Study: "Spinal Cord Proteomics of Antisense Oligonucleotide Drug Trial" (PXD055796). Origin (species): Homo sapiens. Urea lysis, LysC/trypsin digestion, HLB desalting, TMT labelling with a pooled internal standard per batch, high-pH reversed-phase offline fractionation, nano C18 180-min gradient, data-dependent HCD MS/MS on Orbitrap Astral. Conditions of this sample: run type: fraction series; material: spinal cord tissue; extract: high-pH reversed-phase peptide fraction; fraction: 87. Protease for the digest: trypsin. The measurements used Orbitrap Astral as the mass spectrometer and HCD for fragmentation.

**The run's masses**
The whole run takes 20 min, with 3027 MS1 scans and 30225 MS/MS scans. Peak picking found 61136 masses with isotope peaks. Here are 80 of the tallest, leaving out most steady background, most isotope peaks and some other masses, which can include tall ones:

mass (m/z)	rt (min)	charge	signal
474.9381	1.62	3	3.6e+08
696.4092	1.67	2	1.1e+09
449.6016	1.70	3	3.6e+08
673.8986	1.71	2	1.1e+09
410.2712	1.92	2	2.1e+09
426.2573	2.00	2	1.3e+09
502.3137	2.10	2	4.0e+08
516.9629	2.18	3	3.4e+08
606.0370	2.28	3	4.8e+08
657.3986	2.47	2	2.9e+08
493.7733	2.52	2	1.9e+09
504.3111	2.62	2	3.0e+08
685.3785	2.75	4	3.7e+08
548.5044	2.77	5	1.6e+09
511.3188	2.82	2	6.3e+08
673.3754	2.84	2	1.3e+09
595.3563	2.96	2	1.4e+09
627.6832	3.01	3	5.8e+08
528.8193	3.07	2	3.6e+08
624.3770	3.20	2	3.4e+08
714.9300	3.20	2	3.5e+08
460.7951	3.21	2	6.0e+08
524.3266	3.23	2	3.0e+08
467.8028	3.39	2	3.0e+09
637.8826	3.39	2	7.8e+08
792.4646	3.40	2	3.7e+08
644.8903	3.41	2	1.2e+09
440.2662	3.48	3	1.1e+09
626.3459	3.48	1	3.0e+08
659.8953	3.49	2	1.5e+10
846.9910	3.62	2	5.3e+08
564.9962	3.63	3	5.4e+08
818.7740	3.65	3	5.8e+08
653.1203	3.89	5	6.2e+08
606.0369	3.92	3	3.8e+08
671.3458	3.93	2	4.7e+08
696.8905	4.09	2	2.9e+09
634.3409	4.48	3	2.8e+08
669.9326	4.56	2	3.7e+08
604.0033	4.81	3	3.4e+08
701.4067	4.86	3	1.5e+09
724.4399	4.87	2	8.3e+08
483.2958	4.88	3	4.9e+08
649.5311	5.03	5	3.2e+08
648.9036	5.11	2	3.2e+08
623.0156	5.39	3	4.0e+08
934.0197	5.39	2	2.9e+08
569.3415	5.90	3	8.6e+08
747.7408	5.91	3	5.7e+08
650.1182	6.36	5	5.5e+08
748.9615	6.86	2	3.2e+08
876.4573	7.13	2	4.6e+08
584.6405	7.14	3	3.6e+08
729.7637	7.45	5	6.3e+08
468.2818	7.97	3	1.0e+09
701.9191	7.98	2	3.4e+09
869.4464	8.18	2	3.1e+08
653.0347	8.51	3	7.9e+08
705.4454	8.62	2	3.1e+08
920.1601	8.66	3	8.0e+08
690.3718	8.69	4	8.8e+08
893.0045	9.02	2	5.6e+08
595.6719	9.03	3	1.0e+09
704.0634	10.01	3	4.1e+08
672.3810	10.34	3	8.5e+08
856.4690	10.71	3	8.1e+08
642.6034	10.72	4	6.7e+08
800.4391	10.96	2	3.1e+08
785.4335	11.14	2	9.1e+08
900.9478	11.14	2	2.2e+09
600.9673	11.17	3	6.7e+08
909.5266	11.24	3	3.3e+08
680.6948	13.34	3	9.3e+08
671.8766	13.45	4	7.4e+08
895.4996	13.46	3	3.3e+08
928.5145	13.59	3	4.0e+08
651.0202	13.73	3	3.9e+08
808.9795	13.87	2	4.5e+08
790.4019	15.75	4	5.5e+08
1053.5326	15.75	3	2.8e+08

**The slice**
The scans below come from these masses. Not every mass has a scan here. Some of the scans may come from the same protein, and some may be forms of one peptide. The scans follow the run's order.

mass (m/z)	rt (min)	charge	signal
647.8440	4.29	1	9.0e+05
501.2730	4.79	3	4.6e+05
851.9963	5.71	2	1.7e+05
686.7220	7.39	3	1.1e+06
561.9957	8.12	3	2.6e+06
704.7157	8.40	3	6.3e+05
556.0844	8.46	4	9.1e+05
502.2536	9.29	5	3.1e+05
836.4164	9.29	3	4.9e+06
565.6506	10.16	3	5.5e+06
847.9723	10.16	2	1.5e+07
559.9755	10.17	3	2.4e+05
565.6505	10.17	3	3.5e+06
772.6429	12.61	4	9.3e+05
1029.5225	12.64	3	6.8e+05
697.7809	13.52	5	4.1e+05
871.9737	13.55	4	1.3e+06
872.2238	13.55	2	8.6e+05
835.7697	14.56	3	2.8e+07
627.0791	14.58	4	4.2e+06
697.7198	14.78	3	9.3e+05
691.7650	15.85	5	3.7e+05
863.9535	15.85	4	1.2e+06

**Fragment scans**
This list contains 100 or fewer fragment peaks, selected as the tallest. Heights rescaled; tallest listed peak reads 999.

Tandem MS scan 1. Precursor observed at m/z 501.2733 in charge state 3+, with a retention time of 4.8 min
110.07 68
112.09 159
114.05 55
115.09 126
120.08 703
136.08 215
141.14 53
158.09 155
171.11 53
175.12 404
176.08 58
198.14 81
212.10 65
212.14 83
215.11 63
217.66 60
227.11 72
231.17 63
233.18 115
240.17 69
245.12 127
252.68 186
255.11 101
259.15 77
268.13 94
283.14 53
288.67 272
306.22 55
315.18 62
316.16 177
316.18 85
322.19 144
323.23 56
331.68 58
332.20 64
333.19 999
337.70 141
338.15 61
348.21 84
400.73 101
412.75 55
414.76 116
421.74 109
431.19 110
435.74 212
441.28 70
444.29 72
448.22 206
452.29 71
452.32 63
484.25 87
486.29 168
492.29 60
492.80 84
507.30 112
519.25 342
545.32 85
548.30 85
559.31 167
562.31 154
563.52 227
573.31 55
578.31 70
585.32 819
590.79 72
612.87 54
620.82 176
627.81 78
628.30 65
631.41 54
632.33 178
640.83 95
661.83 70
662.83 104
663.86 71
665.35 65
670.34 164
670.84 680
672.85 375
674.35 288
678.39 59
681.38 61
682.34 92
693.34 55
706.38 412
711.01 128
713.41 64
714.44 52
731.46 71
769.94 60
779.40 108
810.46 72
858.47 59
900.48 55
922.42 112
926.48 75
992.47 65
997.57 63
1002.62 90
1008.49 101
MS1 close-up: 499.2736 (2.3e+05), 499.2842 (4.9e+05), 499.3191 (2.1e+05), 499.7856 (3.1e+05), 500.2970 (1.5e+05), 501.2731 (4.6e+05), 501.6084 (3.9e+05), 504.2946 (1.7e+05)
Interpretation: [TMTpro]-RDFFLAN[Deamidated]ASR [99%]
Source protein: Calpain-1 catalytic subunit (CAPN1, P07384)
Explained peaks: y1 at 175.12, y3 at 333.19, y4 at 448.22, y5 at 519.25, y6 at 632.33, y7 at 779.40, y8 at 926.48, b2 2+ at 288.67, b4 2+ at 435.74, b5 2+ at 492.29, b7 2+ at 585.32, y1-NH3 at 158.09, y2-NH3 at 245.12, y3-H2O at 315.18, y3-NH3 at 316.16, y4-NH3 at 431.19, b2-NH3 at 559.31, b3-NH3 at 706.38, R-NH3 immonium at 112.09, F immonium at 120.08

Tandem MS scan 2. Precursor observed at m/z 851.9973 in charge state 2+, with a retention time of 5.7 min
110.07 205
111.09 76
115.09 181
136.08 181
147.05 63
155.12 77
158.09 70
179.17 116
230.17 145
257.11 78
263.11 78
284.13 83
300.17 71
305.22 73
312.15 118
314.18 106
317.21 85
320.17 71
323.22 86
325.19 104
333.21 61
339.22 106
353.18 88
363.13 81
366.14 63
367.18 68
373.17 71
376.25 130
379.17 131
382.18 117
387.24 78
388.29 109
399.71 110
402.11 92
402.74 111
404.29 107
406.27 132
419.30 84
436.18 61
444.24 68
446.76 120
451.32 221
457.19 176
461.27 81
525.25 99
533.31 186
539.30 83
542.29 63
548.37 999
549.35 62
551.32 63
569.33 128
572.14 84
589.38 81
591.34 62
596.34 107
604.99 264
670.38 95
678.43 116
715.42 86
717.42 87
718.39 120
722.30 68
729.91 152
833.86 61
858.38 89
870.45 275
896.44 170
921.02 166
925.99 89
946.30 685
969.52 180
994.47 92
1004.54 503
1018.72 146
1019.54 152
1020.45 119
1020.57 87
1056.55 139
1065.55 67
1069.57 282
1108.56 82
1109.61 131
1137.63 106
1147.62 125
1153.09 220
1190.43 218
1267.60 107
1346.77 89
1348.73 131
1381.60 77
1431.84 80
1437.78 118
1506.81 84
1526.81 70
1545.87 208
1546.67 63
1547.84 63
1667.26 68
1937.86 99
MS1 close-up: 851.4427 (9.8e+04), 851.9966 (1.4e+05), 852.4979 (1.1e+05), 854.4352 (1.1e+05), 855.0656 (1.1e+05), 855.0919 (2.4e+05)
Interpretation: [TMTpro]-TYTAEVSVPK[TMTpro] [99%]
Source protein: Leukotriene A-4 hydrolase (LTA4H, P09960)
Explained peaks: y1 at 451.32, y2 at 548.37, b1 at 406.27, b2 at 569.33, b3 at 670.38, b5 at 870.45, b6 at 969.52, b7 at 1056.55, b2-H2O at 551.32, b8-H2O at 1137.63, Y immonium at 136.08

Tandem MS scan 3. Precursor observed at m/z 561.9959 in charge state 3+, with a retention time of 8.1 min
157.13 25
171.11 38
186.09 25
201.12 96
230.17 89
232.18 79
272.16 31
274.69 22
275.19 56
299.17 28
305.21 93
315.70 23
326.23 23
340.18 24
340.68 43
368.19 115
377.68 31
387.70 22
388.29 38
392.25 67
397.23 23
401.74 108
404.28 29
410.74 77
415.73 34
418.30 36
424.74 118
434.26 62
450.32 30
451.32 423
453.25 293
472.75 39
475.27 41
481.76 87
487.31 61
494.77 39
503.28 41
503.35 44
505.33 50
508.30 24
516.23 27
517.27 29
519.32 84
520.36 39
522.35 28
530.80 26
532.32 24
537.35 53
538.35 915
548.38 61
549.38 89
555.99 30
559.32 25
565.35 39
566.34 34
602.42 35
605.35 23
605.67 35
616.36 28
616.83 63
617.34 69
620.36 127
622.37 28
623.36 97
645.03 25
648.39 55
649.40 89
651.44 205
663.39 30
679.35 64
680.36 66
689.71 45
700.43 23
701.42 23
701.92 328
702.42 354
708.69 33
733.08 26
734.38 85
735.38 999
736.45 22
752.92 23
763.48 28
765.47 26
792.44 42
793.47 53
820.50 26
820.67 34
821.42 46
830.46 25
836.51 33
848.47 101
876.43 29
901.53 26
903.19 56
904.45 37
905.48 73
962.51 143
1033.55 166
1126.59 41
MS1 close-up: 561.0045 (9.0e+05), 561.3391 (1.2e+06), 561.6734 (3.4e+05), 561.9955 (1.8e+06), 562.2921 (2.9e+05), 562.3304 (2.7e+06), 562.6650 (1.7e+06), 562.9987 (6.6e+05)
Interpretation: [TMTpro]-SIDDIGGALSK[TMTpro] [99%]
Source protein: Hemoglobin subunit zeta (HBZ, P02008) (or a close relative)
Explained peaks: y1 at 451.32, y2 at 538.35, y3 at 651.44, y6 at 836.51, b2 at 505.33, b3 at 620.36, b4 at 735.38, b5 at 848.47, b6 at 905.48, b7 at 962.51, b8 at 1033.55, b5-H2O at 830.46, p-H2O 3+ at 555.99, internal IG at 171.11, internal GGA at 186.09, internal LS at 201.12, internal ALS at 272.16, whole tag at 305.21

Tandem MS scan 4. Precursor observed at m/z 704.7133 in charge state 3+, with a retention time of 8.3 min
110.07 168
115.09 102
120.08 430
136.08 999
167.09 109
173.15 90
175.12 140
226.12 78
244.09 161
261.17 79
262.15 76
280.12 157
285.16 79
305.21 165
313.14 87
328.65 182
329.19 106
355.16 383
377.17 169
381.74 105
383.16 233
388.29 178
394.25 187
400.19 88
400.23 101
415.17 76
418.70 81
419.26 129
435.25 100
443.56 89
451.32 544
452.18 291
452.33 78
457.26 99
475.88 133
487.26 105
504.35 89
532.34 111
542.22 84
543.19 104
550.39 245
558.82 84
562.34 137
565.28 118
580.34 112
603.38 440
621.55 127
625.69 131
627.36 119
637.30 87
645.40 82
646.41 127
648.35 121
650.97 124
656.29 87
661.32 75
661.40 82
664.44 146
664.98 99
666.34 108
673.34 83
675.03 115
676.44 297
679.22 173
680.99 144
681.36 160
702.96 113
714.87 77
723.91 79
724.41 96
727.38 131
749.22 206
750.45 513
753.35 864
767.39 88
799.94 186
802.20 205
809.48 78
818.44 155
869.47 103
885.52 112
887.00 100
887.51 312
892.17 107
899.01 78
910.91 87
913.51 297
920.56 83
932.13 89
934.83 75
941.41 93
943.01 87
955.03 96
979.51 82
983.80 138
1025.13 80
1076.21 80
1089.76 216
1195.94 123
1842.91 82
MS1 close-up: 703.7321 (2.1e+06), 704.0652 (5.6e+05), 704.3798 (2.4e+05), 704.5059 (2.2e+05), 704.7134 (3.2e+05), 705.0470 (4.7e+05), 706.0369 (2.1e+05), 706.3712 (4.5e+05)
Interpretation: [TMTpro]-NIAFYYENENVK[TMTpro] [99%]
Source protein: Probable ATP-dependent RNA helicase DDX60 (DDX60, Q8IY21)
Explained peaks: y1 at 451.32, y2 at 550.39, y3 at 664.44, b1 at 419.26, b2 at 532.34, b3 at 603.38, b4 at 750.45, b5 at 913.51, a5 at 885.52, F immonium at 120.08, Y immonium at 136.08, whole tag at 305.21

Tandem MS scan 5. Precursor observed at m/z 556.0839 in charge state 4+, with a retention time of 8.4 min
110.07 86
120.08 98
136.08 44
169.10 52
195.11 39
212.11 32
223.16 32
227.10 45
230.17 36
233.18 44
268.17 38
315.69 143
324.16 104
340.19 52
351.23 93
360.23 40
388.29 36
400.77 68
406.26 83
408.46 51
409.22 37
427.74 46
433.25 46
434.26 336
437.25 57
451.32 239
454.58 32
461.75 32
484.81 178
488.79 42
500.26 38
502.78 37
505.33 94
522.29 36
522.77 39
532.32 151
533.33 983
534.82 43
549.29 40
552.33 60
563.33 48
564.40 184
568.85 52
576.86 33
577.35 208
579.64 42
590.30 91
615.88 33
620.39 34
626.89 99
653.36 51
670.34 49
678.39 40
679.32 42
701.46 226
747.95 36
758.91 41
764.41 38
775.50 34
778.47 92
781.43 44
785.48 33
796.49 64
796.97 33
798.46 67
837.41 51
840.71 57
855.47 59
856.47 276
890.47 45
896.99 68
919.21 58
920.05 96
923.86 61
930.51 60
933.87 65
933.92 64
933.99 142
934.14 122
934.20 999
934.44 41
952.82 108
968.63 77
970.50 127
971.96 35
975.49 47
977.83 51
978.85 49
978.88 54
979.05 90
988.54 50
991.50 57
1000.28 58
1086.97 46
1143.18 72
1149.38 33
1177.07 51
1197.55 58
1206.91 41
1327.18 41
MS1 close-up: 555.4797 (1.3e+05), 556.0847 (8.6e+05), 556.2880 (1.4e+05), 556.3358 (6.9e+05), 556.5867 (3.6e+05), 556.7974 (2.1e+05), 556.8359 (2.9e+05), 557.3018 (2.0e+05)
Interpretation: [TMTpro]-EVPPELVGQPAVHLK[TMTpro] [99%]
Source protein: Calpain-1 catalytic subunit (CAPN1, P07384)
Explained peaks: y1 at 451.32, y2 at 564.40, y3 at 701.46, y3 2+ at 351.23, y4 2+ at 400.77, y6 at 968.63, y6 2+ at 484.81, y8 2+ at 577.35, y9 2+ at 626.89, y11 2+ at 747.95, y12 2+ at 796.49, b1 at 434.26, b2 at 533.33, b5 at 856.47, y8-NH3 2+ at 568.85, a1 at 406.26, a2 at 505.33, internal PAV at 268.17, internal PPE at 324.16, internal PEL at 340.19, H immonium at 110.07

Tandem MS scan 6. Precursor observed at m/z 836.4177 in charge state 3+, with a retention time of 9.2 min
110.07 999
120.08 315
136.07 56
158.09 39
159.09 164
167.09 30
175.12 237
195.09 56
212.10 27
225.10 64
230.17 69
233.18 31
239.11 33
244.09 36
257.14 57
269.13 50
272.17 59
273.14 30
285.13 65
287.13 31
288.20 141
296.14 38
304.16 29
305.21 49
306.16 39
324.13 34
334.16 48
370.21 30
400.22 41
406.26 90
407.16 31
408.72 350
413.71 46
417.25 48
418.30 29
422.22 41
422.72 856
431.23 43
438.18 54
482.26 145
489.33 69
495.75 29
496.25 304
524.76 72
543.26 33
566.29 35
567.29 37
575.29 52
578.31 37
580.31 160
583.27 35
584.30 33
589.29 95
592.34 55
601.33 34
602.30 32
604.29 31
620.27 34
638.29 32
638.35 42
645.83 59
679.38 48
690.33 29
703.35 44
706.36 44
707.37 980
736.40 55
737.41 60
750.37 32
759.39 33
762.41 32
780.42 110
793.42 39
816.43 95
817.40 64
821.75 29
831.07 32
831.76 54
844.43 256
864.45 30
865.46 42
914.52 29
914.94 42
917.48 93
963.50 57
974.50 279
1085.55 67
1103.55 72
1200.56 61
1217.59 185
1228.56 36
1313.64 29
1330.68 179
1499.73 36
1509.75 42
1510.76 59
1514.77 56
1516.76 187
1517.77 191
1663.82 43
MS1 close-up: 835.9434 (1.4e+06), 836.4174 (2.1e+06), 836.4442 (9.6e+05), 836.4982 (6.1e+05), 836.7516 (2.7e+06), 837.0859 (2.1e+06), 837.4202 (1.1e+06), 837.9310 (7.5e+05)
Interpretation: [TMTpro]-TWDHFWLNEGHTVYLER [99%]
Source protein: Leukotriene A-4 hydrolase (LTA4H, P09960)
Explained peaks: y1 at 175.12, y2 at 304.16, y3 at 417.25, y4 at 580.31, y5 at 679.38, y6 at 780.42, y7 at 917.48, y8 at 974.50, y9 at 1103.55, y10 at 1217.59, y11 at 1330.68, y12 at 1516.76, y13 at 1663.82, b1 at 406.26, b2 at 592.34, b3 at 707.37, b4 at 844.43, b4 2+ at 422.72, b5 2+ at 496.25, b6 2+ at 589.29, b7 2+ at 645.83, b12 2+ at 914.94, y1-NH3 at 158.09, y2-NH3 at 287.13, y3-NH3 at 400.22, y6-H2O at 762.41, y9-H2O at 1085.55, y10-NH3 at 1200.56, y11-NH3 at 1313.64, y12-NH3 at 1499.73, y12-NH3 2+ at 750.37, b4-H2O 2+ at 413.71, a4 at 816.43, internal GH-CO at 167.09, internal GH at 195.09, internal HT at 239.11, internal NE at 244.09, internal HF-CO at 257.14, internal HF at 285.13, internal GHT at 296.14, internal FW-CO at 306.16, internal EGH at 324.13, internal FW at 334.16, internal WLNE at 543.26, internal HFWL at 584.30, H immonium at 110.07, F immonium at 120.08, Y immonium at 136.07, W immonium at 159.09, whole tag at 305.21, y12 M+1 at 1517.77

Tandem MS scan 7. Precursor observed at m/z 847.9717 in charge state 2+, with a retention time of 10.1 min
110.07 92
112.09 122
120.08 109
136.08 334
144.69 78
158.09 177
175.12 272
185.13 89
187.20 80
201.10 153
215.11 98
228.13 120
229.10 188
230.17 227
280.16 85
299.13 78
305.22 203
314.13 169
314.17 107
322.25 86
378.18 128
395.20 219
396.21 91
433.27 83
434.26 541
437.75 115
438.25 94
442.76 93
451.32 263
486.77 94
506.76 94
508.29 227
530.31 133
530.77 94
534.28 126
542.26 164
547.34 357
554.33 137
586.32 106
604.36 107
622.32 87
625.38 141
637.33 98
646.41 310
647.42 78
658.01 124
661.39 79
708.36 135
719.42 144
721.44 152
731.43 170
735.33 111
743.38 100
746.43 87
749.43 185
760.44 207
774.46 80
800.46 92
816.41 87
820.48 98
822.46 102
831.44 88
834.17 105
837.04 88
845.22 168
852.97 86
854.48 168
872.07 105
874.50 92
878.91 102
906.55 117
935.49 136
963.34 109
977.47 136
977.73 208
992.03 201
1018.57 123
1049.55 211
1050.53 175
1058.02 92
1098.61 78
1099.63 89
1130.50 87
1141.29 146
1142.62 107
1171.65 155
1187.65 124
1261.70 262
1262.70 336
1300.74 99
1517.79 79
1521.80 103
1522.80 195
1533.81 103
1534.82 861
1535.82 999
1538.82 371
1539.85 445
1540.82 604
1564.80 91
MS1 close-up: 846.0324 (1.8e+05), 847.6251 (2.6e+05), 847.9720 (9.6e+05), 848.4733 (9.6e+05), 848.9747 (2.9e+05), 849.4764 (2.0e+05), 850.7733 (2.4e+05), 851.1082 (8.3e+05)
Interpretation: [TMTpro]-ELVNNLAEIYGR [99%]
Source protein: EH domain-containing protein 3 (EHD3, Q9NZN3)
Explained peaks: y1 at 175.12, y3 at 395.20, y4 at 508.29, y5 at 637.33, y6 at 708.36, y8 at 935.49, y9 at 1049.55, y11 at 1261.70, b1 at 434.26, b2 at 547.34, b3 at 646.41, b4 at 760.44, b5 at 874.50, b8 at 1187.65, b9 at 1300.74, y1-NH3 at 158.09, y2-NH3 at 215.11, y3-NH3 at 378.18, internal LAE at 314.17, R-NH3 immonium at 112.09, Y immonium at 136.08, y11 M+1 at 1262.70

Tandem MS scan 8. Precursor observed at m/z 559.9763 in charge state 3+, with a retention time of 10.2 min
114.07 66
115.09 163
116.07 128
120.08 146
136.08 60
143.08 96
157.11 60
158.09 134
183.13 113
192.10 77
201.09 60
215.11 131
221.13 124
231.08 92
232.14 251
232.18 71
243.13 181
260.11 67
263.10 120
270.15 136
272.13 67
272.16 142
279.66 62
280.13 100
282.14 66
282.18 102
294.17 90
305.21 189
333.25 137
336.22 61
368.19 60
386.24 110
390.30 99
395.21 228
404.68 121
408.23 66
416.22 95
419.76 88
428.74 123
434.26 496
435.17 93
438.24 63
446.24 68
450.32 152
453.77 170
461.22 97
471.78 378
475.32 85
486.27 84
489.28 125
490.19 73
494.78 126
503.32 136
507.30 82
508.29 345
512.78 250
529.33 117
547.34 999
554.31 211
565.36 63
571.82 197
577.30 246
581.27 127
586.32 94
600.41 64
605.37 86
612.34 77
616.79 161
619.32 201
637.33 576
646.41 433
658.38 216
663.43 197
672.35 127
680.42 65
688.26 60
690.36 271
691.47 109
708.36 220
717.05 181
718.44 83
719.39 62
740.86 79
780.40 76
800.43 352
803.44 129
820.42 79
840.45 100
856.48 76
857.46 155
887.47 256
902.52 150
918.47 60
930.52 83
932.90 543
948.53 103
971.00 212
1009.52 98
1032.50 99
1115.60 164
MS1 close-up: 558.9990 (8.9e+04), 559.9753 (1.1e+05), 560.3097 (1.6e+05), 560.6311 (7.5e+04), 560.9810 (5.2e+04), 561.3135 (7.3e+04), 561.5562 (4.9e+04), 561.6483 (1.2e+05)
Interpretation: [TMTpro]-ELVNN[Ammonia-loss]LAEIYGR [40%]; [TMTpro]-ELVN[Ammonia-loss]NLAEIYGR [35%]; something unlisted [25%]
The peaks do not settle the modification site.
Source protein: EH domain-containing protein 3 (EHD3, Q9NZN3), if the peptide is right
Explained peaks under the best match: y2 at 232.14, y3 at 395.21, y4 at 508.29, y5 at 637.33, y6 at 708.36, y8 at 918.47, y9 at 1032.50, b1 at 434.26, b2 at 547.34, b3 at 646.41, b5 at 857.46, y1-H2O at 157.11, y1-NH3 at 158.09, y2-NH3 at 215.11, y5-H2O at 619.32, y6-H2O at 690.36, y7-H2O at 803.44, b2-H2O at 529.33, b5-NH3 at 840.45, p-NH3 3+ at 554.31, internal N[Ammonia-loss]LA at 282.14, Y immonium at 136.08, whole tag at 305.21

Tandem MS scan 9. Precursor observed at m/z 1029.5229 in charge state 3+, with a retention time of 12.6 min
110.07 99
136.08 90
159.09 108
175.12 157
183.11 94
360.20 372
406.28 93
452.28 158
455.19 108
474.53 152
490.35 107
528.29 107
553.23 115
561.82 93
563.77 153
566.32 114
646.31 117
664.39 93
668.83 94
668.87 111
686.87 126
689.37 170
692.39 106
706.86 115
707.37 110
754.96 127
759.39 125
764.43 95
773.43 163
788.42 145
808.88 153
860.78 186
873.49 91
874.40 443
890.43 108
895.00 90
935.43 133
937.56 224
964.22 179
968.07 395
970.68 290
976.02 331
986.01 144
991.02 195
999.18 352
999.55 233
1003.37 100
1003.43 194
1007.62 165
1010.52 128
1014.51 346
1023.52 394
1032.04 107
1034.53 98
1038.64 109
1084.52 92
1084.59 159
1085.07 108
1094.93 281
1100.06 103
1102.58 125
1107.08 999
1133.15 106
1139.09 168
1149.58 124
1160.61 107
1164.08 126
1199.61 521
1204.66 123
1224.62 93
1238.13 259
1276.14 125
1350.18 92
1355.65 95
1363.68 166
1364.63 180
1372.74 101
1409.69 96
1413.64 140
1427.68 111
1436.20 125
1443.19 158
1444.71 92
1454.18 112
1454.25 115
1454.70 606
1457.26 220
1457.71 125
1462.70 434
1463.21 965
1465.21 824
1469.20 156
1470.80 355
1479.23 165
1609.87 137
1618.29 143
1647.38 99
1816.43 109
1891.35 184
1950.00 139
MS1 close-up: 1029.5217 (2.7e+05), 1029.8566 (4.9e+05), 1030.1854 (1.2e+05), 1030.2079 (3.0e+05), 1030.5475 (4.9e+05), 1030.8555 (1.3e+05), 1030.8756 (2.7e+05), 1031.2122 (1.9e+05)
Interpretation: [TMTpro]-FC[Carbamidomethyl]FDIETNERPGTITLQALSEANR [99%]
Source protein: Oligophrenin-1 (OPHN1, O60890)
Explained peaks: y1 at 175.12, y3 at 360.20, y10 at 1102.58, y14 at 1470.80, y18 2+ at 986.01, y20 2+ at 1107.08, y22 2+ at 1238.13, b1 at 452.28, b4 at 874.40, b10 2+ at 808.88, b16 2+ at 1100.06, b17 2+ at 1164.08, b18 2+ at 1199.61, y10-H2O at 1084.59, y15-NH3 at 1609.87, p-H2O 3+ at 1023.52

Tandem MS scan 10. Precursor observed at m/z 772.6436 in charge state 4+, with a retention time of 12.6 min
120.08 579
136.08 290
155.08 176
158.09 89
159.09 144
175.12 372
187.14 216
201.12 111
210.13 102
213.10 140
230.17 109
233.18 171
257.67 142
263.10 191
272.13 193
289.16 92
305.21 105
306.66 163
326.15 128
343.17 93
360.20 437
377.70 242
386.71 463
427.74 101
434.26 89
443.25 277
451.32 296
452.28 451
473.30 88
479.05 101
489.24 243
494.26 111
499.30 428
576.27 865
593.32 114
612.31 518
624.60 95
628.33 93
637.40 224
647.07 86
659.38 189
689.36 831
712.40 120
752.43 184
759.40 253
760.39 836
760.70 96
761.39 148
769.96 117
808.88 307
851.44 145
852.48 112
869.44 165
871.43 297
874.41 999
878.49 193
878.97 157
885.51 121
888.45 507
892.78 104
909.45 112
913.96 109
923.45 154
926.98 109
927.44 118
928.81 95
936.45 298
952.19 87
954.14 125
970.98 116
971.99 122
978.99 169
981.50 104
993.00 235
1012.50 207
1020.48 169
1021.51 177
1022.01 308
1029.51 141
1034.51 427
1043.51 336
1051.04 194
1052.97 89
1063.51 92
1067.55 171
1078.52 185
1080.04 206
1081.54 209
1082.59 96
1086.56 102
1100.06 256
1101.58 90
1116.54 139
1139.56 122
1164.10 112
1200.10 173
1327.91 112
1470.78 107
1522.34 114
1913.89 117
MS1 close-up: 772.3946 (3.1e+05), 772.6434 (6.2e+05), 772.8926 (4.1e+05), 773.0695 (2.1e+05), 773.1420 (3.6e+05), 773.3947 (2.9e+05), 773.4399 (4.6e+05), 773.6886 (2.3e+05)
Interpretation: [TMTpro]-FC[Carbamidomethyl]FDIETNERPGTITLQALSEANR at M+1 [99%]
Source protein: Oligophrenin-1 (OPHN1, O60890)
Explained peaks: y1 at 175.12, y2 at 289.16, y3 at 360.20, y4 at 489.24, y5 at 576.27, y6 at 689.36, y7 at 760.39, y8 at 888.45, y14 at 1470.78, b1 at 452.28, b2 at 612.31, b4 at 874.41, b6 at 1116.54, b10 2+ at 808.88, b13 2+ at 936.45, b14 2+ at 993.00, b15 2+ at 1043.51, b16 2+ at 1100.06, b17 2+ at 1164.10, y1-NH3 at 158.09, y2-NH3 at 272.13, y3-NH3 at 343.17, y8-NH3 at 871.43, y17-NH3 2+ at 926.98, b13-H2O 2+ at 927.44, b15-H2O 2+ at 1034.51, internal PG at 155.08, internal LS at 201.12, internal FD at 263.10, F immonium at 120.08, whole tag at 305.21

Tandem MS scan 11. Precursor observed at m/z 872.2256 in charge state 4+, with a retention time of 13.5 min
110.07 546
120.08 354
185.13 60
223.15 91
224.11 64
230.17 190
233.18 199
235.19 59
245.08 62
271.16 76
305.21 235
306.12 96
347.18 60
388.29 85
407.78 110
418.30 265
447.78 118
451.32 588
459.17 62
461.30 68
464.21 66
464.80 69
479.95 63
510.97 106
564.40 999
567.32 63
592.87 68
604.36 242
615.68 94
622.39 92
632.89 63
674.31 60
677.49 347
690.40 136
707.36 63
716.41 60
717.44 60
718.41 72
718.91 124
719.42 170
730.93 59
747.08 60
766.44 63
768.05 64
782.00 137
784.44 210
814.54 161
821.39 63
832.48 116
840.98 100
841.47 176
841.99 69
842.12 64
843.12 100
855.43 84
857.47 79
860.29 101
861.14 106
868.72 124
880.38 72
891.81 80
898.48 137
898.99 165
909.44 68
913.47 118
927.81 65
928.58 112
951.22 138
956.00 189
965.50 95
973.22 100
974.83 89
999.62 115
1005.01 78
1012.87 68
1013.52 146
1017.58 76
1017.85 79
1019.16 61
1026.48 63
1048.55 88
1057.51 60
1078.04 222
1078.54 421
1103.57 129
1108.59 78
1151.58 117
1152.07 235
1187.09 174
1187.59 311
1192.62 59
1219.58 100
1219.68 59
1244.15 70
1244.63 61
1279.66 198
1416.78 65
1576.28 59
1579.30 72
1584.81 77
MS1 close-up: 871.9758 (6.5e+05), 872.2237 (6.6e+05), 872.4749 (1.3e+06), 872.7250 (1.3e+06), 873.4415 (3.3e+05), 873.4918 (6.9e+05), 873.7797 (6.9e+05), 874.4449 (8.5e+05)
Interpretation: [TMTpro]-LADIDK[TMTpro]DGMLDDDEFALANHLIK[TMTpro] at M+1 [99%]
Source protein: EH domain-containing protein 3 (EHD3, Q9NZN3)
Explained peaks: y1 at 451.32, y2 at 564.40, y3 at 677.49, y4 at 814.54, y4 2+ at 407.78, y5 at 928.58, y5 2+ at 464.80, y6 at 999.62, b1 at 418.30, b3 at 604.36, b4 at 717.44, b5 at 832.48, b6 2+ at 632.89, b7 2+ at 690.40, b8 2+ at 718.91, b9 2+ at 784.44, b10 2+ at 840.98, b11 2+ at 898.48, b12 2+ at 956.00, b13 2+ at 1013.52, b14 2+ at 1078.04, b15 2+ at 1151.58, b16 2+ at 1187.09, b13-NH3 2+ at 1005.01, internal AL at 185.13, internal DE at 245.08, internal LDDD at 459.17, H immonium at 110.07, F immonium at 120.08, whole tag at 305.21, b8 2+ M+1 at 719.42, b10 2+ M+1 at 841.47, b14 2+ M+1 at 1078.54, b16 2+ M+1 at 1187.59

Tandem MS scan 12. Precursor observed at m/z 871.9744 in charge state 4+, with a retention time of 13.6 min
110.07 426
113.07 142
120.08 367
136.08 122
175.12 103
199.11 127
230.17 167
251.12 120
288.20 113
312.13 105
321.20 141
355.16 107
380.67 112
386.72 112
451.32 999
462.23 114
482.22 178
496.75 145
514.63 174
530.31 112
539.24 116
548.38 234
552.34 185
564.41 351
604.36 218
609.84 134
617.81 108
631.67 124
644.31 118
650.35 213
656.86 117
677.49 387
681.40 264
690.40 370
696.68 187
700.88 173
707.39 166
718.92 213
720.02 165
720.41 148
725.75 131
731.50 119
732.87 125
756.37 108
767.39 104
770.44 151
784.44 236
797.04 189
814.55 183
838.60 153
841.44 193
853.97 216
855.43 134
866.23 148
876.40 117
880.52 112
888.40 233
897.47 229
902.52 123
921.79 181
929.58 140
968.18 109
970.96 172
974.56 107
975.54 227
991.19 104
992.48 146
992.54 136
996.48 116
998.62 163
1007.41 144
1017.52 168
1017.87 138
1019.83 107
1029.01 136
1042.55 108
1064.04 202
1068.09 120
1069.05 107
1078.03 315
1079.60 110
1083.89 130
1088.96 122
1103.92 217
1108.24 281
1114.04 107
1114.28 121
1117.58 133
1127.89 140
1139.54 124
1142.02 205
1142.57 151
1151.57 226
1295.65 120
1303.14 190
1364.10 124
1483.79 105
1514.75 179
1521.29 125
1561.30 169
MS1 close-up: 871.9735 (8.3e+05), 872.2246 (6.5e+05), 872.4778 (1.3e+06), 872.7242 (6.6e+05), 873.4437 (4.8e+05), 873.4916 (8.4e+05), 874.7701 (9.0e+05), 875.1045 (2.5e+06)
Interpretation: [TMTpro]-LADIDK[TMTpro]DGMLDDDEFALANHLIK[TMTpro] [90%]
Source protein: EH domain-containing protein 3 (EHD3, Q9NZN3)
Explained peaks: y1 at 451.32, y2 at 564.41, y3 at 677.49, y4 at 814.55, b3 at 604.36, b7 2+ at 690.40, b8 2+ at 718.92, b9 2+ at 784.44, b14 2+ at 1078.03, b15 2+ at 1151.57, b7-H2O 2+ at 681.40, b14-H2O 2+ at 1069.05, b15-H2O 2+ at 1142.57, H immonium at 110.07, F immonium at 120.08

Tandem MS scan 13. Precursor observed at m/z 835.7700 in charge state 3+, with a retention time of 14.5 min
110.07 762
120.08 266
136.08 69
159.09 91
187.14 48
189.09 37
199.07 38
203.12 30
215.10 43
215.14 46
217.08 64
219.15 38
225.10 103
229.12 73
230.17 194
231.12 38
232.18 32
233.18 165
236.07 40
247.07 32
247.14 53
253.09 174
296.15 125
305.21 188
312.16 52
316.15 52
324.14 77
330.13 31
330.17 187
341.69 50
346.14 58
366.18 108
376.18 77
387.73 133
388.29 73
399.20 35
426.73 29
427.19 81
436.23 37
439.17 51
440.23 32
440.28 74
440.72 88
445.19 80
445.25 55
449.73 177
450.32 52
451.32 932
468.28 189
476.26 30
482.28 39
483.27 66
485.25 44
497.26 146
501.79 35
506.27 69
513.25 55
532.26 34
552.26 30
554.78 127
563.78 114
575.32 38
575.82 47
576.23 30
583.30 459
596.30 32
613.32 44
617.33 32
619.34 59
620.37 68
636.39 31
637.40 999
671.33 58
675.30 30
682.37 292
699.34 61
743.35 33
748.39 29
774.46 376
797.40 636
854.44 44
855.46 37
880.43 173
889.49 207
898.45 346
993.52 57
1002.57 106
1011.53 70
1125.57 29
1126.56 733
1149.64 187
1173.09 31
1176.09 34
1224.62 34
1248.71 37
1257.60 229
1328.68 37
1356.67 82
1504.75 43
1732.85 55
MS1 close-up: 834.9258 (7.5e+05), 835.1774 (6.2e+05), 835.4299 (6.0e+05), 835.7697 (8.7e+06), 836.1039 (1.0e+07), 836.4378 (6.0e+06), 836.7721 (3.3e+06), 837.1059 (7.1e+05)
Interpretation: [TMTpro]-YDVDTLDMVFLDHWK[TMTpro] [99%]
Source protein: Catechol O-methyltransferase (COMT, P21964)
Explained peaks: y1 at 451.32, y2 at 637.40, y3 at 774.46, y3 2+ at 387.73, y4 at 889.49, y4 2+ at 445.25, y5 at 1002.57, y6 at 1149.64, y6 2+ at 575.32, y7 at 1248.71, b1 at 468.28, b2 at 583.30, b3 at 682.37, b4 at 797.40, b5 at 898.45, b6 at 1011.53, b7 at 1126.56, b8 at 1257.60, b9 at 1356.67, b5-H2O at 880.43, b6-H2O at 993.52, a1 at 440.28, a9 at 1328.68, internal TL-CO at 187.14, internal DT-CO at 189.09, internal DT-H2O at 199.07, internal MV-CO at 203.12, internal DV at 215.10, internal TL at 215.14, internal DT at 217.08, internal VF-CO at 219.15, internal DH-CO at 225.10, internal LD at 229.12, internal MV at 231.12, internal DM at 247.07, internal VF at 247.14, internal DH at 253.09, internal HW-CO at 296.15, internal DTL-H2O at 312.16, internal VDT at 316.15, internal HW at 324.14, internal DVD at 330.13, internal DTL at 330.17, internal DMV at 346.14, internal LDH at 366.18, internal FLD at 376.18, internal DHW at 439.17, internal DTLD at 445.19, internal FLDH at 513.25, internal LDHW at 552.26, H immonium at 110.07, F immonium at 120.08, Y immonium at 136.08, W immonium at 159.09, whole tag at 305.21, y6 2+ M+1 at 575.82

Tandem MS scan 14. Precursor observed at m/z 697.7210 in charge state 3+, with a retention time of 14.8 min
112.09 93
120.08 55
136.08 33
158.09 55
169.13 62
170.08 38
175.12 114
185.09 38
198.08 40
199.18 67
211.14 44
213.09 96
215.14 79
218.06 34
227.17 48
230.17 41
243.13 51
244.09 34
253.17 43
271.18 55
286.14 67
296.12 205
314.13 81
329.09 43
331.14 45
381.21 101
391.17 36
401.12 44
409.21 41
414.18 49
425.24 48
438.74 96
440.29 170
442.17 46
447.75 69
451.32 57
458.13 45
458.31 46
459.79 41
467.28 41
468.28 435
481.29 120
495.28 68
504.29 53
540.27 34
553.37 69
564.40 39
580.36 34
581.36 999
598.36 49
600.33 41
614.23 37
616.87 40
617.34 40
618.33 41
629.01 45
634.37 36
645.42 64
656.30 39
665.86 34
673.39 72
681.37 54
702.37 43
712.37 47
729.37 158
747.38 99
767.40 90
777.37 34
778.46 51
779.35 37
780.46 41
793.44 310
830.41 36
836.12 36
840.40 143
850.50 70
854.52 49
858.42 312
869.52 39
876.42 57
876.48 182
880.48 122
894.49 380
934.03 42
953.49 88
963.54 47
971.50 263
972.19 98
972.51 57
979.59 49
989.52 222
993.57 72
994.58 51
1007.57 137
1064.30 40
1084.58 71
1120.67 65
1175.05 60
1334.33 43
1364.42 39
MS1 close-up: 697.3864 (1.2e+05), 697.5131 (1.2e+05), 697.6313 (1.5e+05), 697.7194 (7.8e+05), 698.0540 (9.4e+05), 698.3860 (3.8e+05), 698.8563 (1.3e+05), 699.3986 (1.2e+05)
Interpretation: [TMTpro]-YLPDTLLLE[Dehydrated]EC[Carbamidomethyl]GLLR [70%]; [TMTpro]-YLPDTLLLEE[Dehydrated]C[Carbamidomethyl]GLLR [20%]
The peaks do not settle the modification site.
Source protein: Catechol O-methyltransferase (COMT, P21964)
Explained peaks under the best match: y1 at 175.12, y4 at 458.31, y5 at 618.33, y6 at 747.38, y7 at 858.42, y8 at 971.50, y9 at 1084.58, b1 at 468.28, b2 at 581.36, b4 at 793.44, b5 at 894.49, b6 at 1007.57, b7 at 1120.67, y1-NH3 at 158.09, y2-NH3 at 271.18, y6-H2O at 729.37, y7-H2O at 840.40, y8-H2O at 953.49, b5-H2O at 876.48, a1 at 440.29, a2 at 553.37, internal PD-CO at 185.09, internal LL-CO at 199.18, internal LP at 211.14, internal PD at 213.09, internal TL at 215.14, internal C[Carbamidomethyl]G at 218.06, internal LL at 227.17, internal PDT-H2O at 296.12, internal PDT at 314.13, internal C[Carbamidomethyl]GL at 331.14, internal E[Dehydrated]EC[Carbamidomethyl] at 401.12, internal E[Dehydrated]EC[Carbamidomethyl]G at 458.13, R-NH3 immonium at 112.09, Y immonium at 136.08

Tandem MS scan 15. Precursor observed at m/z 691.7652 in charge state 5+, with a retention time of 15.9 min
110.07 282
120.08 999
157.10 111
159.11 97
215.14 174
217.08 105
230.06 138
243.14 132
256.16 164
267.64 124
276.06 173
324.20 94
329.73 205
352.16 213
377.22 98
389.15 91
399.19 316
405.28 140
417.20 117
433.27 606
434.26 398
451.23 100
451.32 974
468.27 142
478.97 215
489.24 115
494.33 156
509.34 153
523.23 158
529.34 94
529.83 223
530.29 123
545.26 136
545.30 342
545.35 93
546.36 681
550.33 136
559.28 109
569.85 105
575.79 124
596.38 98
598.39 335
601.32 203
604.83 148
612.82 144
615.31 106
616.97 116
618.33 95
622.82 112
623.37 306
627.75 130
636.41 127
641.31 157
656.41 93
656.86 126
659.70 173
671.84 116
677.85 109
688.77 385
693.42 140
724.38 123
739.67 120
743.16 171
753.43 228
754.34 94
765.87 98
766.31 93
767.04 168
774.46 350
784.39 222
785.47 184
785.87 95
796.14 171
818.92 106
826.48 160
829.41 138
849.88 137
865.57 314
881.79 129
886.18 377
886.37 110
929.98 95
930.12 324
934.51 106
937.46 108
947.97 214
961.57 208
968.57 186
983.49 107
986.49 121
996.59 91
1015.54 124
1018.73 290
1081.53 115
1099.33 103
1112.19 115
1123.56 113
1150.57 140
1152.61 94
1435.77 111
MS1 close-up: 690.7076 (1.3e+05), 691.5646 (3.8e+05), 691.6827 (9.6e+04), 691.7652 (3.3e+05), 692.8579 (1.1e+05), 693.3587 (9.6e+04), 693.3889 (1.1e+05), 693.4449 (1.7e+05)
Interpretation: [TMTpro]-QLLDC[Carbamidomethyl]DTPSVDLEMIDVHVLADAFK[TMTpro] at M+2 [90%]
Source protein: Phosphatidylinositol 3-kinase regulatory subunit alpha (PIK3R1, P27986)
Explained peaks: y1 at 451.32, y2 at 598.39, y6 at 968.57, b1 at 433.27, b2 at 546.36, b4 at 774.46, b5 at 934.51, b7 at 1150.57, b2-NH3 at 529.34, a1 at 405.28, internal DVH at 352.16, internal LDC[Carbamidomethyl] at 389.15, internal PSVD at 399.19, internal DVHV at 451.23, internal PSVDLE at 641.31, H immonium at 110.07, F immonium at 120.08

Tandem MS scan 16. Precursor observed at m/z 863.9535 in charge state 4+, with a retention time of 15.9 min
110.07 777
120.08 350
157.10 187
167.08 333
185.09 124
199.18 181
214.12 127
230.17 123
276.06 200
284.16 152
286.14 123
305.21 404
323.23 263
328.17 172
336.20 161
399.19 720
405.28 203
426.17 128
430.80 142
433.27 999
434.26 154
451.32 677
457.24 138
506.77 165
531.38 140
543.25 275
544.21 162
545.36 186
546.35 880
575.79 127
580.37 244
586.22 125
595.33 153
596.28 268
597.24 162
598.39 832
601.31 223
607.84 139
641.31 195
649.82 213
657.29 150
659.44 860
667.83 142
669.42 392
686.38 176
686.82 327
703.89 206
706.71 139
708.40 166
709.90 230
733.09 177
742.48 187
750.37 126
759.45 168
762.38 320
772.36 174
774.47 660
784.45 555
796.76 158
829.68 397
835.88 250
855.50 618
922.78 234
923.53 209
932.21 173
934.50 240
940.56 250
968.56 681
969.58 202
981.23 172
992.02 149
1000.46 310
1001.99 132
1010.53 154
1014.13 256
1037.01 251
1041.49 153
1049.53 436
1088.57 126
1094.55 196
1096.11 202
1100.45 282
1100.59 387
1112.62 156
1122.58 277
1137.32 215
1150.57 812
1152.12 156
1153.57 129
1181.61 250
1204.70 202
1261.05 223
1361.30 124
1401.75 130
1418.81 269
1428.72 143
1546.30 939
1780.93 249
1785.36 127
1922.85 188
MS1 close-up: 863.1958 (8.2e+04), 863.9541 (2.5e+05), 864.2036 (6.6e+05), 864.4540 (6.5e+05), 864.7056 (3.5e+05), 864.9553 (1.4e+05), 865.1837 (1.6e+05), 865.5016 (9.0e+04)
Interpretation: [TMTpro]-QLLDC[Carbamidomethyl]DTPSVDLEMIDVHVLADAFK[TMTpro] [99%]
Source protein: Phosphatidylinositol 3-kinase regulatory subunit alpha (PIK3R1, P27986)
Explained peaks: y1 at 451.32, y2 at 598.39, y3 at 669.42, y4 at 784.45, y5 at 855.50, y6 at 968.56, y8 at 1204.70, y10 at 1418.81, y10 2+ at 709.90, y15 2+ at 1010.53, y18 2+ at 1152.12, b1 at 433.27, b2 at 546.35, b3 at 659.44, b4 at 774.47, b5 at 934.50, b6 at 1049.53, b7 at 1150.57, y10-NH3 at 1401.75, a1 at 405.28, a7 at 1122.58, internal PS-CO at 157.10, internal PS-H2O at 167.08, internal PS at 185.09, internal DC[Carbamidomethyl] at 276.06, internal PSV at 284.16, internal TPS at 286.14, internal VHV at 336.20, internal PSVD at 399.19, internal PSVDLE at 641.31, H immonium at 110.07, F immonium at 120.08, whole tag at 305.21

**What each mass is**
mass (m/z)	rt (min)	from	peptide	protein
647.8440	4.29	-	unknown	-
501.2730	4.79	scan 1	[TMTpro]-RDFFLAN[Deamidated]ASR	CAPN1
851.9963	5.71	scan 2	[TMTpro]-TYTAEVSVPK[TMTpro]	LTA4H
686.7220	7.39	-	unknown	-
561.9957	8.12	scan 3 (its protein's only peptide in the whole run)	[TMTpro]-SIDDIGGALSK[TMTpro]	HBZ (or a close relative) (rests on one peptide)
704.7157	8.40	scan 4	[TMTpro]-NIAFYYENENVK[TMTpro]	DDX60
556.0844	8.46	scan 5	[TMTpro]-EVPPELVGQPAVHLK[TMTpro]	CAPN1
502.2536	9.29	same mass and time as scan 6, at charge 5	[TMTpro]-TWDHFWLNEGHTVYLER	LTA4H
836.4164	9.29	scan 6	[TMTpro]-TWDHFWLNEGHTVYLER	LTA4H
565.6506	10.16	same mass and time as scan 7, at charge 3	[TMTpro]-ELVNNLAEIYGR	EHD3
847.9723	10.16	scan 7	[TMTpro]-ELVNNLAEIYGR	EHD3
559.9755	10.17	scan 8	[TMTpro]-ELVNN[Ammonia-loss]LAEIYGR (only a guess)	EHD3, if the peptide is right
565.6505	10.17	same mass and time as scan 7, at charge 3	[TMTpro]-ELVNNLAEIYGR	EHD3
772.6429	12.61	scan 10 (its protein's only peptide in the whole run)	[TMTpro]-FC[Carbamidomethyl]FDIETNERPGTITLQALSEANR at M+1	OPHN1 (rests on one peptide)
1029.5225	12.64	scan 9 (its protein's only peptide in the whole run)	[TMTpro]-FC[Carbamidomethyl]FDIETNERPGTITLQALSEANR	OPHN1 (rests on one peptide)
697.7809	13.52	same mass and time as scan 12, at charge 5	[TMTpro]-LADIDK[TMTpro]DGMLDDDEFALANHLIK[TMTpro]	EHD3
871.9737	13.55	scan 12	[TMTpro]-LADIDK[TMTpro]DGMLDDDEFALANHLIK[TMTpro]	EHD3
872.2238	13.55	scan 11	[TMTpro]-LADIDK[TMTpro]DGMLDDDEFALANHLIK[TMTpro] at M+1	EHD3
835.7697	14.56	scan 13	[TMTpro]-YDVDTLDMVFLDHWK[TMTpro]	COMT
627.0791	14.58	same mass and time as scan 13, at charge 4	[TMTpro]-YDVDTLDMVFLDHWK[TMTpro]	COMT
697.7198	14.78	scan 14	[TMTpro]-YLPDTLLLE[Dehydrated]EC[Carbamidomethyl]GLLR (site uncertain)	COMT
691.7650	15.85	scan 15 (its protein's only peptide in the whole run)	[TMTpro]-QLLDC[Carbamidomethyl]DTPSVDLEMIDVHVLADAFK[TMTpro] at M+2	PIK3R1 (rests on one peptide)
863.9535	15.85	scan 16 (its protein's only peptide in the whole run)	[TMTpro]-QLLDC[Carbamidomethyl]DTPSVDLEMIDVHVLADAFK[TMTpro]	PIK3R1 (rests on one peptide)

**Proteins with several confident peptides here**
- Scans 1 and 5: 2 peptides of Calpain-1 catalytic subunit (CAPN1, P07384). These scans cover residues 447-471 of its 714 residues.
- Scans 2 and 6: 2 peptides of Leukotriene A-4 hydrolase (LTA4H, P09960). These scans cover residues 156-165 and 311-327 of its 611 residues.
- Scans 7, 11 and 12: 2 peptides of EH domain-containing protein 3 (EHD3, Q9NZN3). These scans cover residues 330-341 and 487-509 of its 535 residues. Scan 8 may belong here too.
- Scans 13 and 14: 2 peptides of Catechol O-methyltransferase (COMT, P21964). These scans cover residues 180-194 and 197-211 of its 271 residues.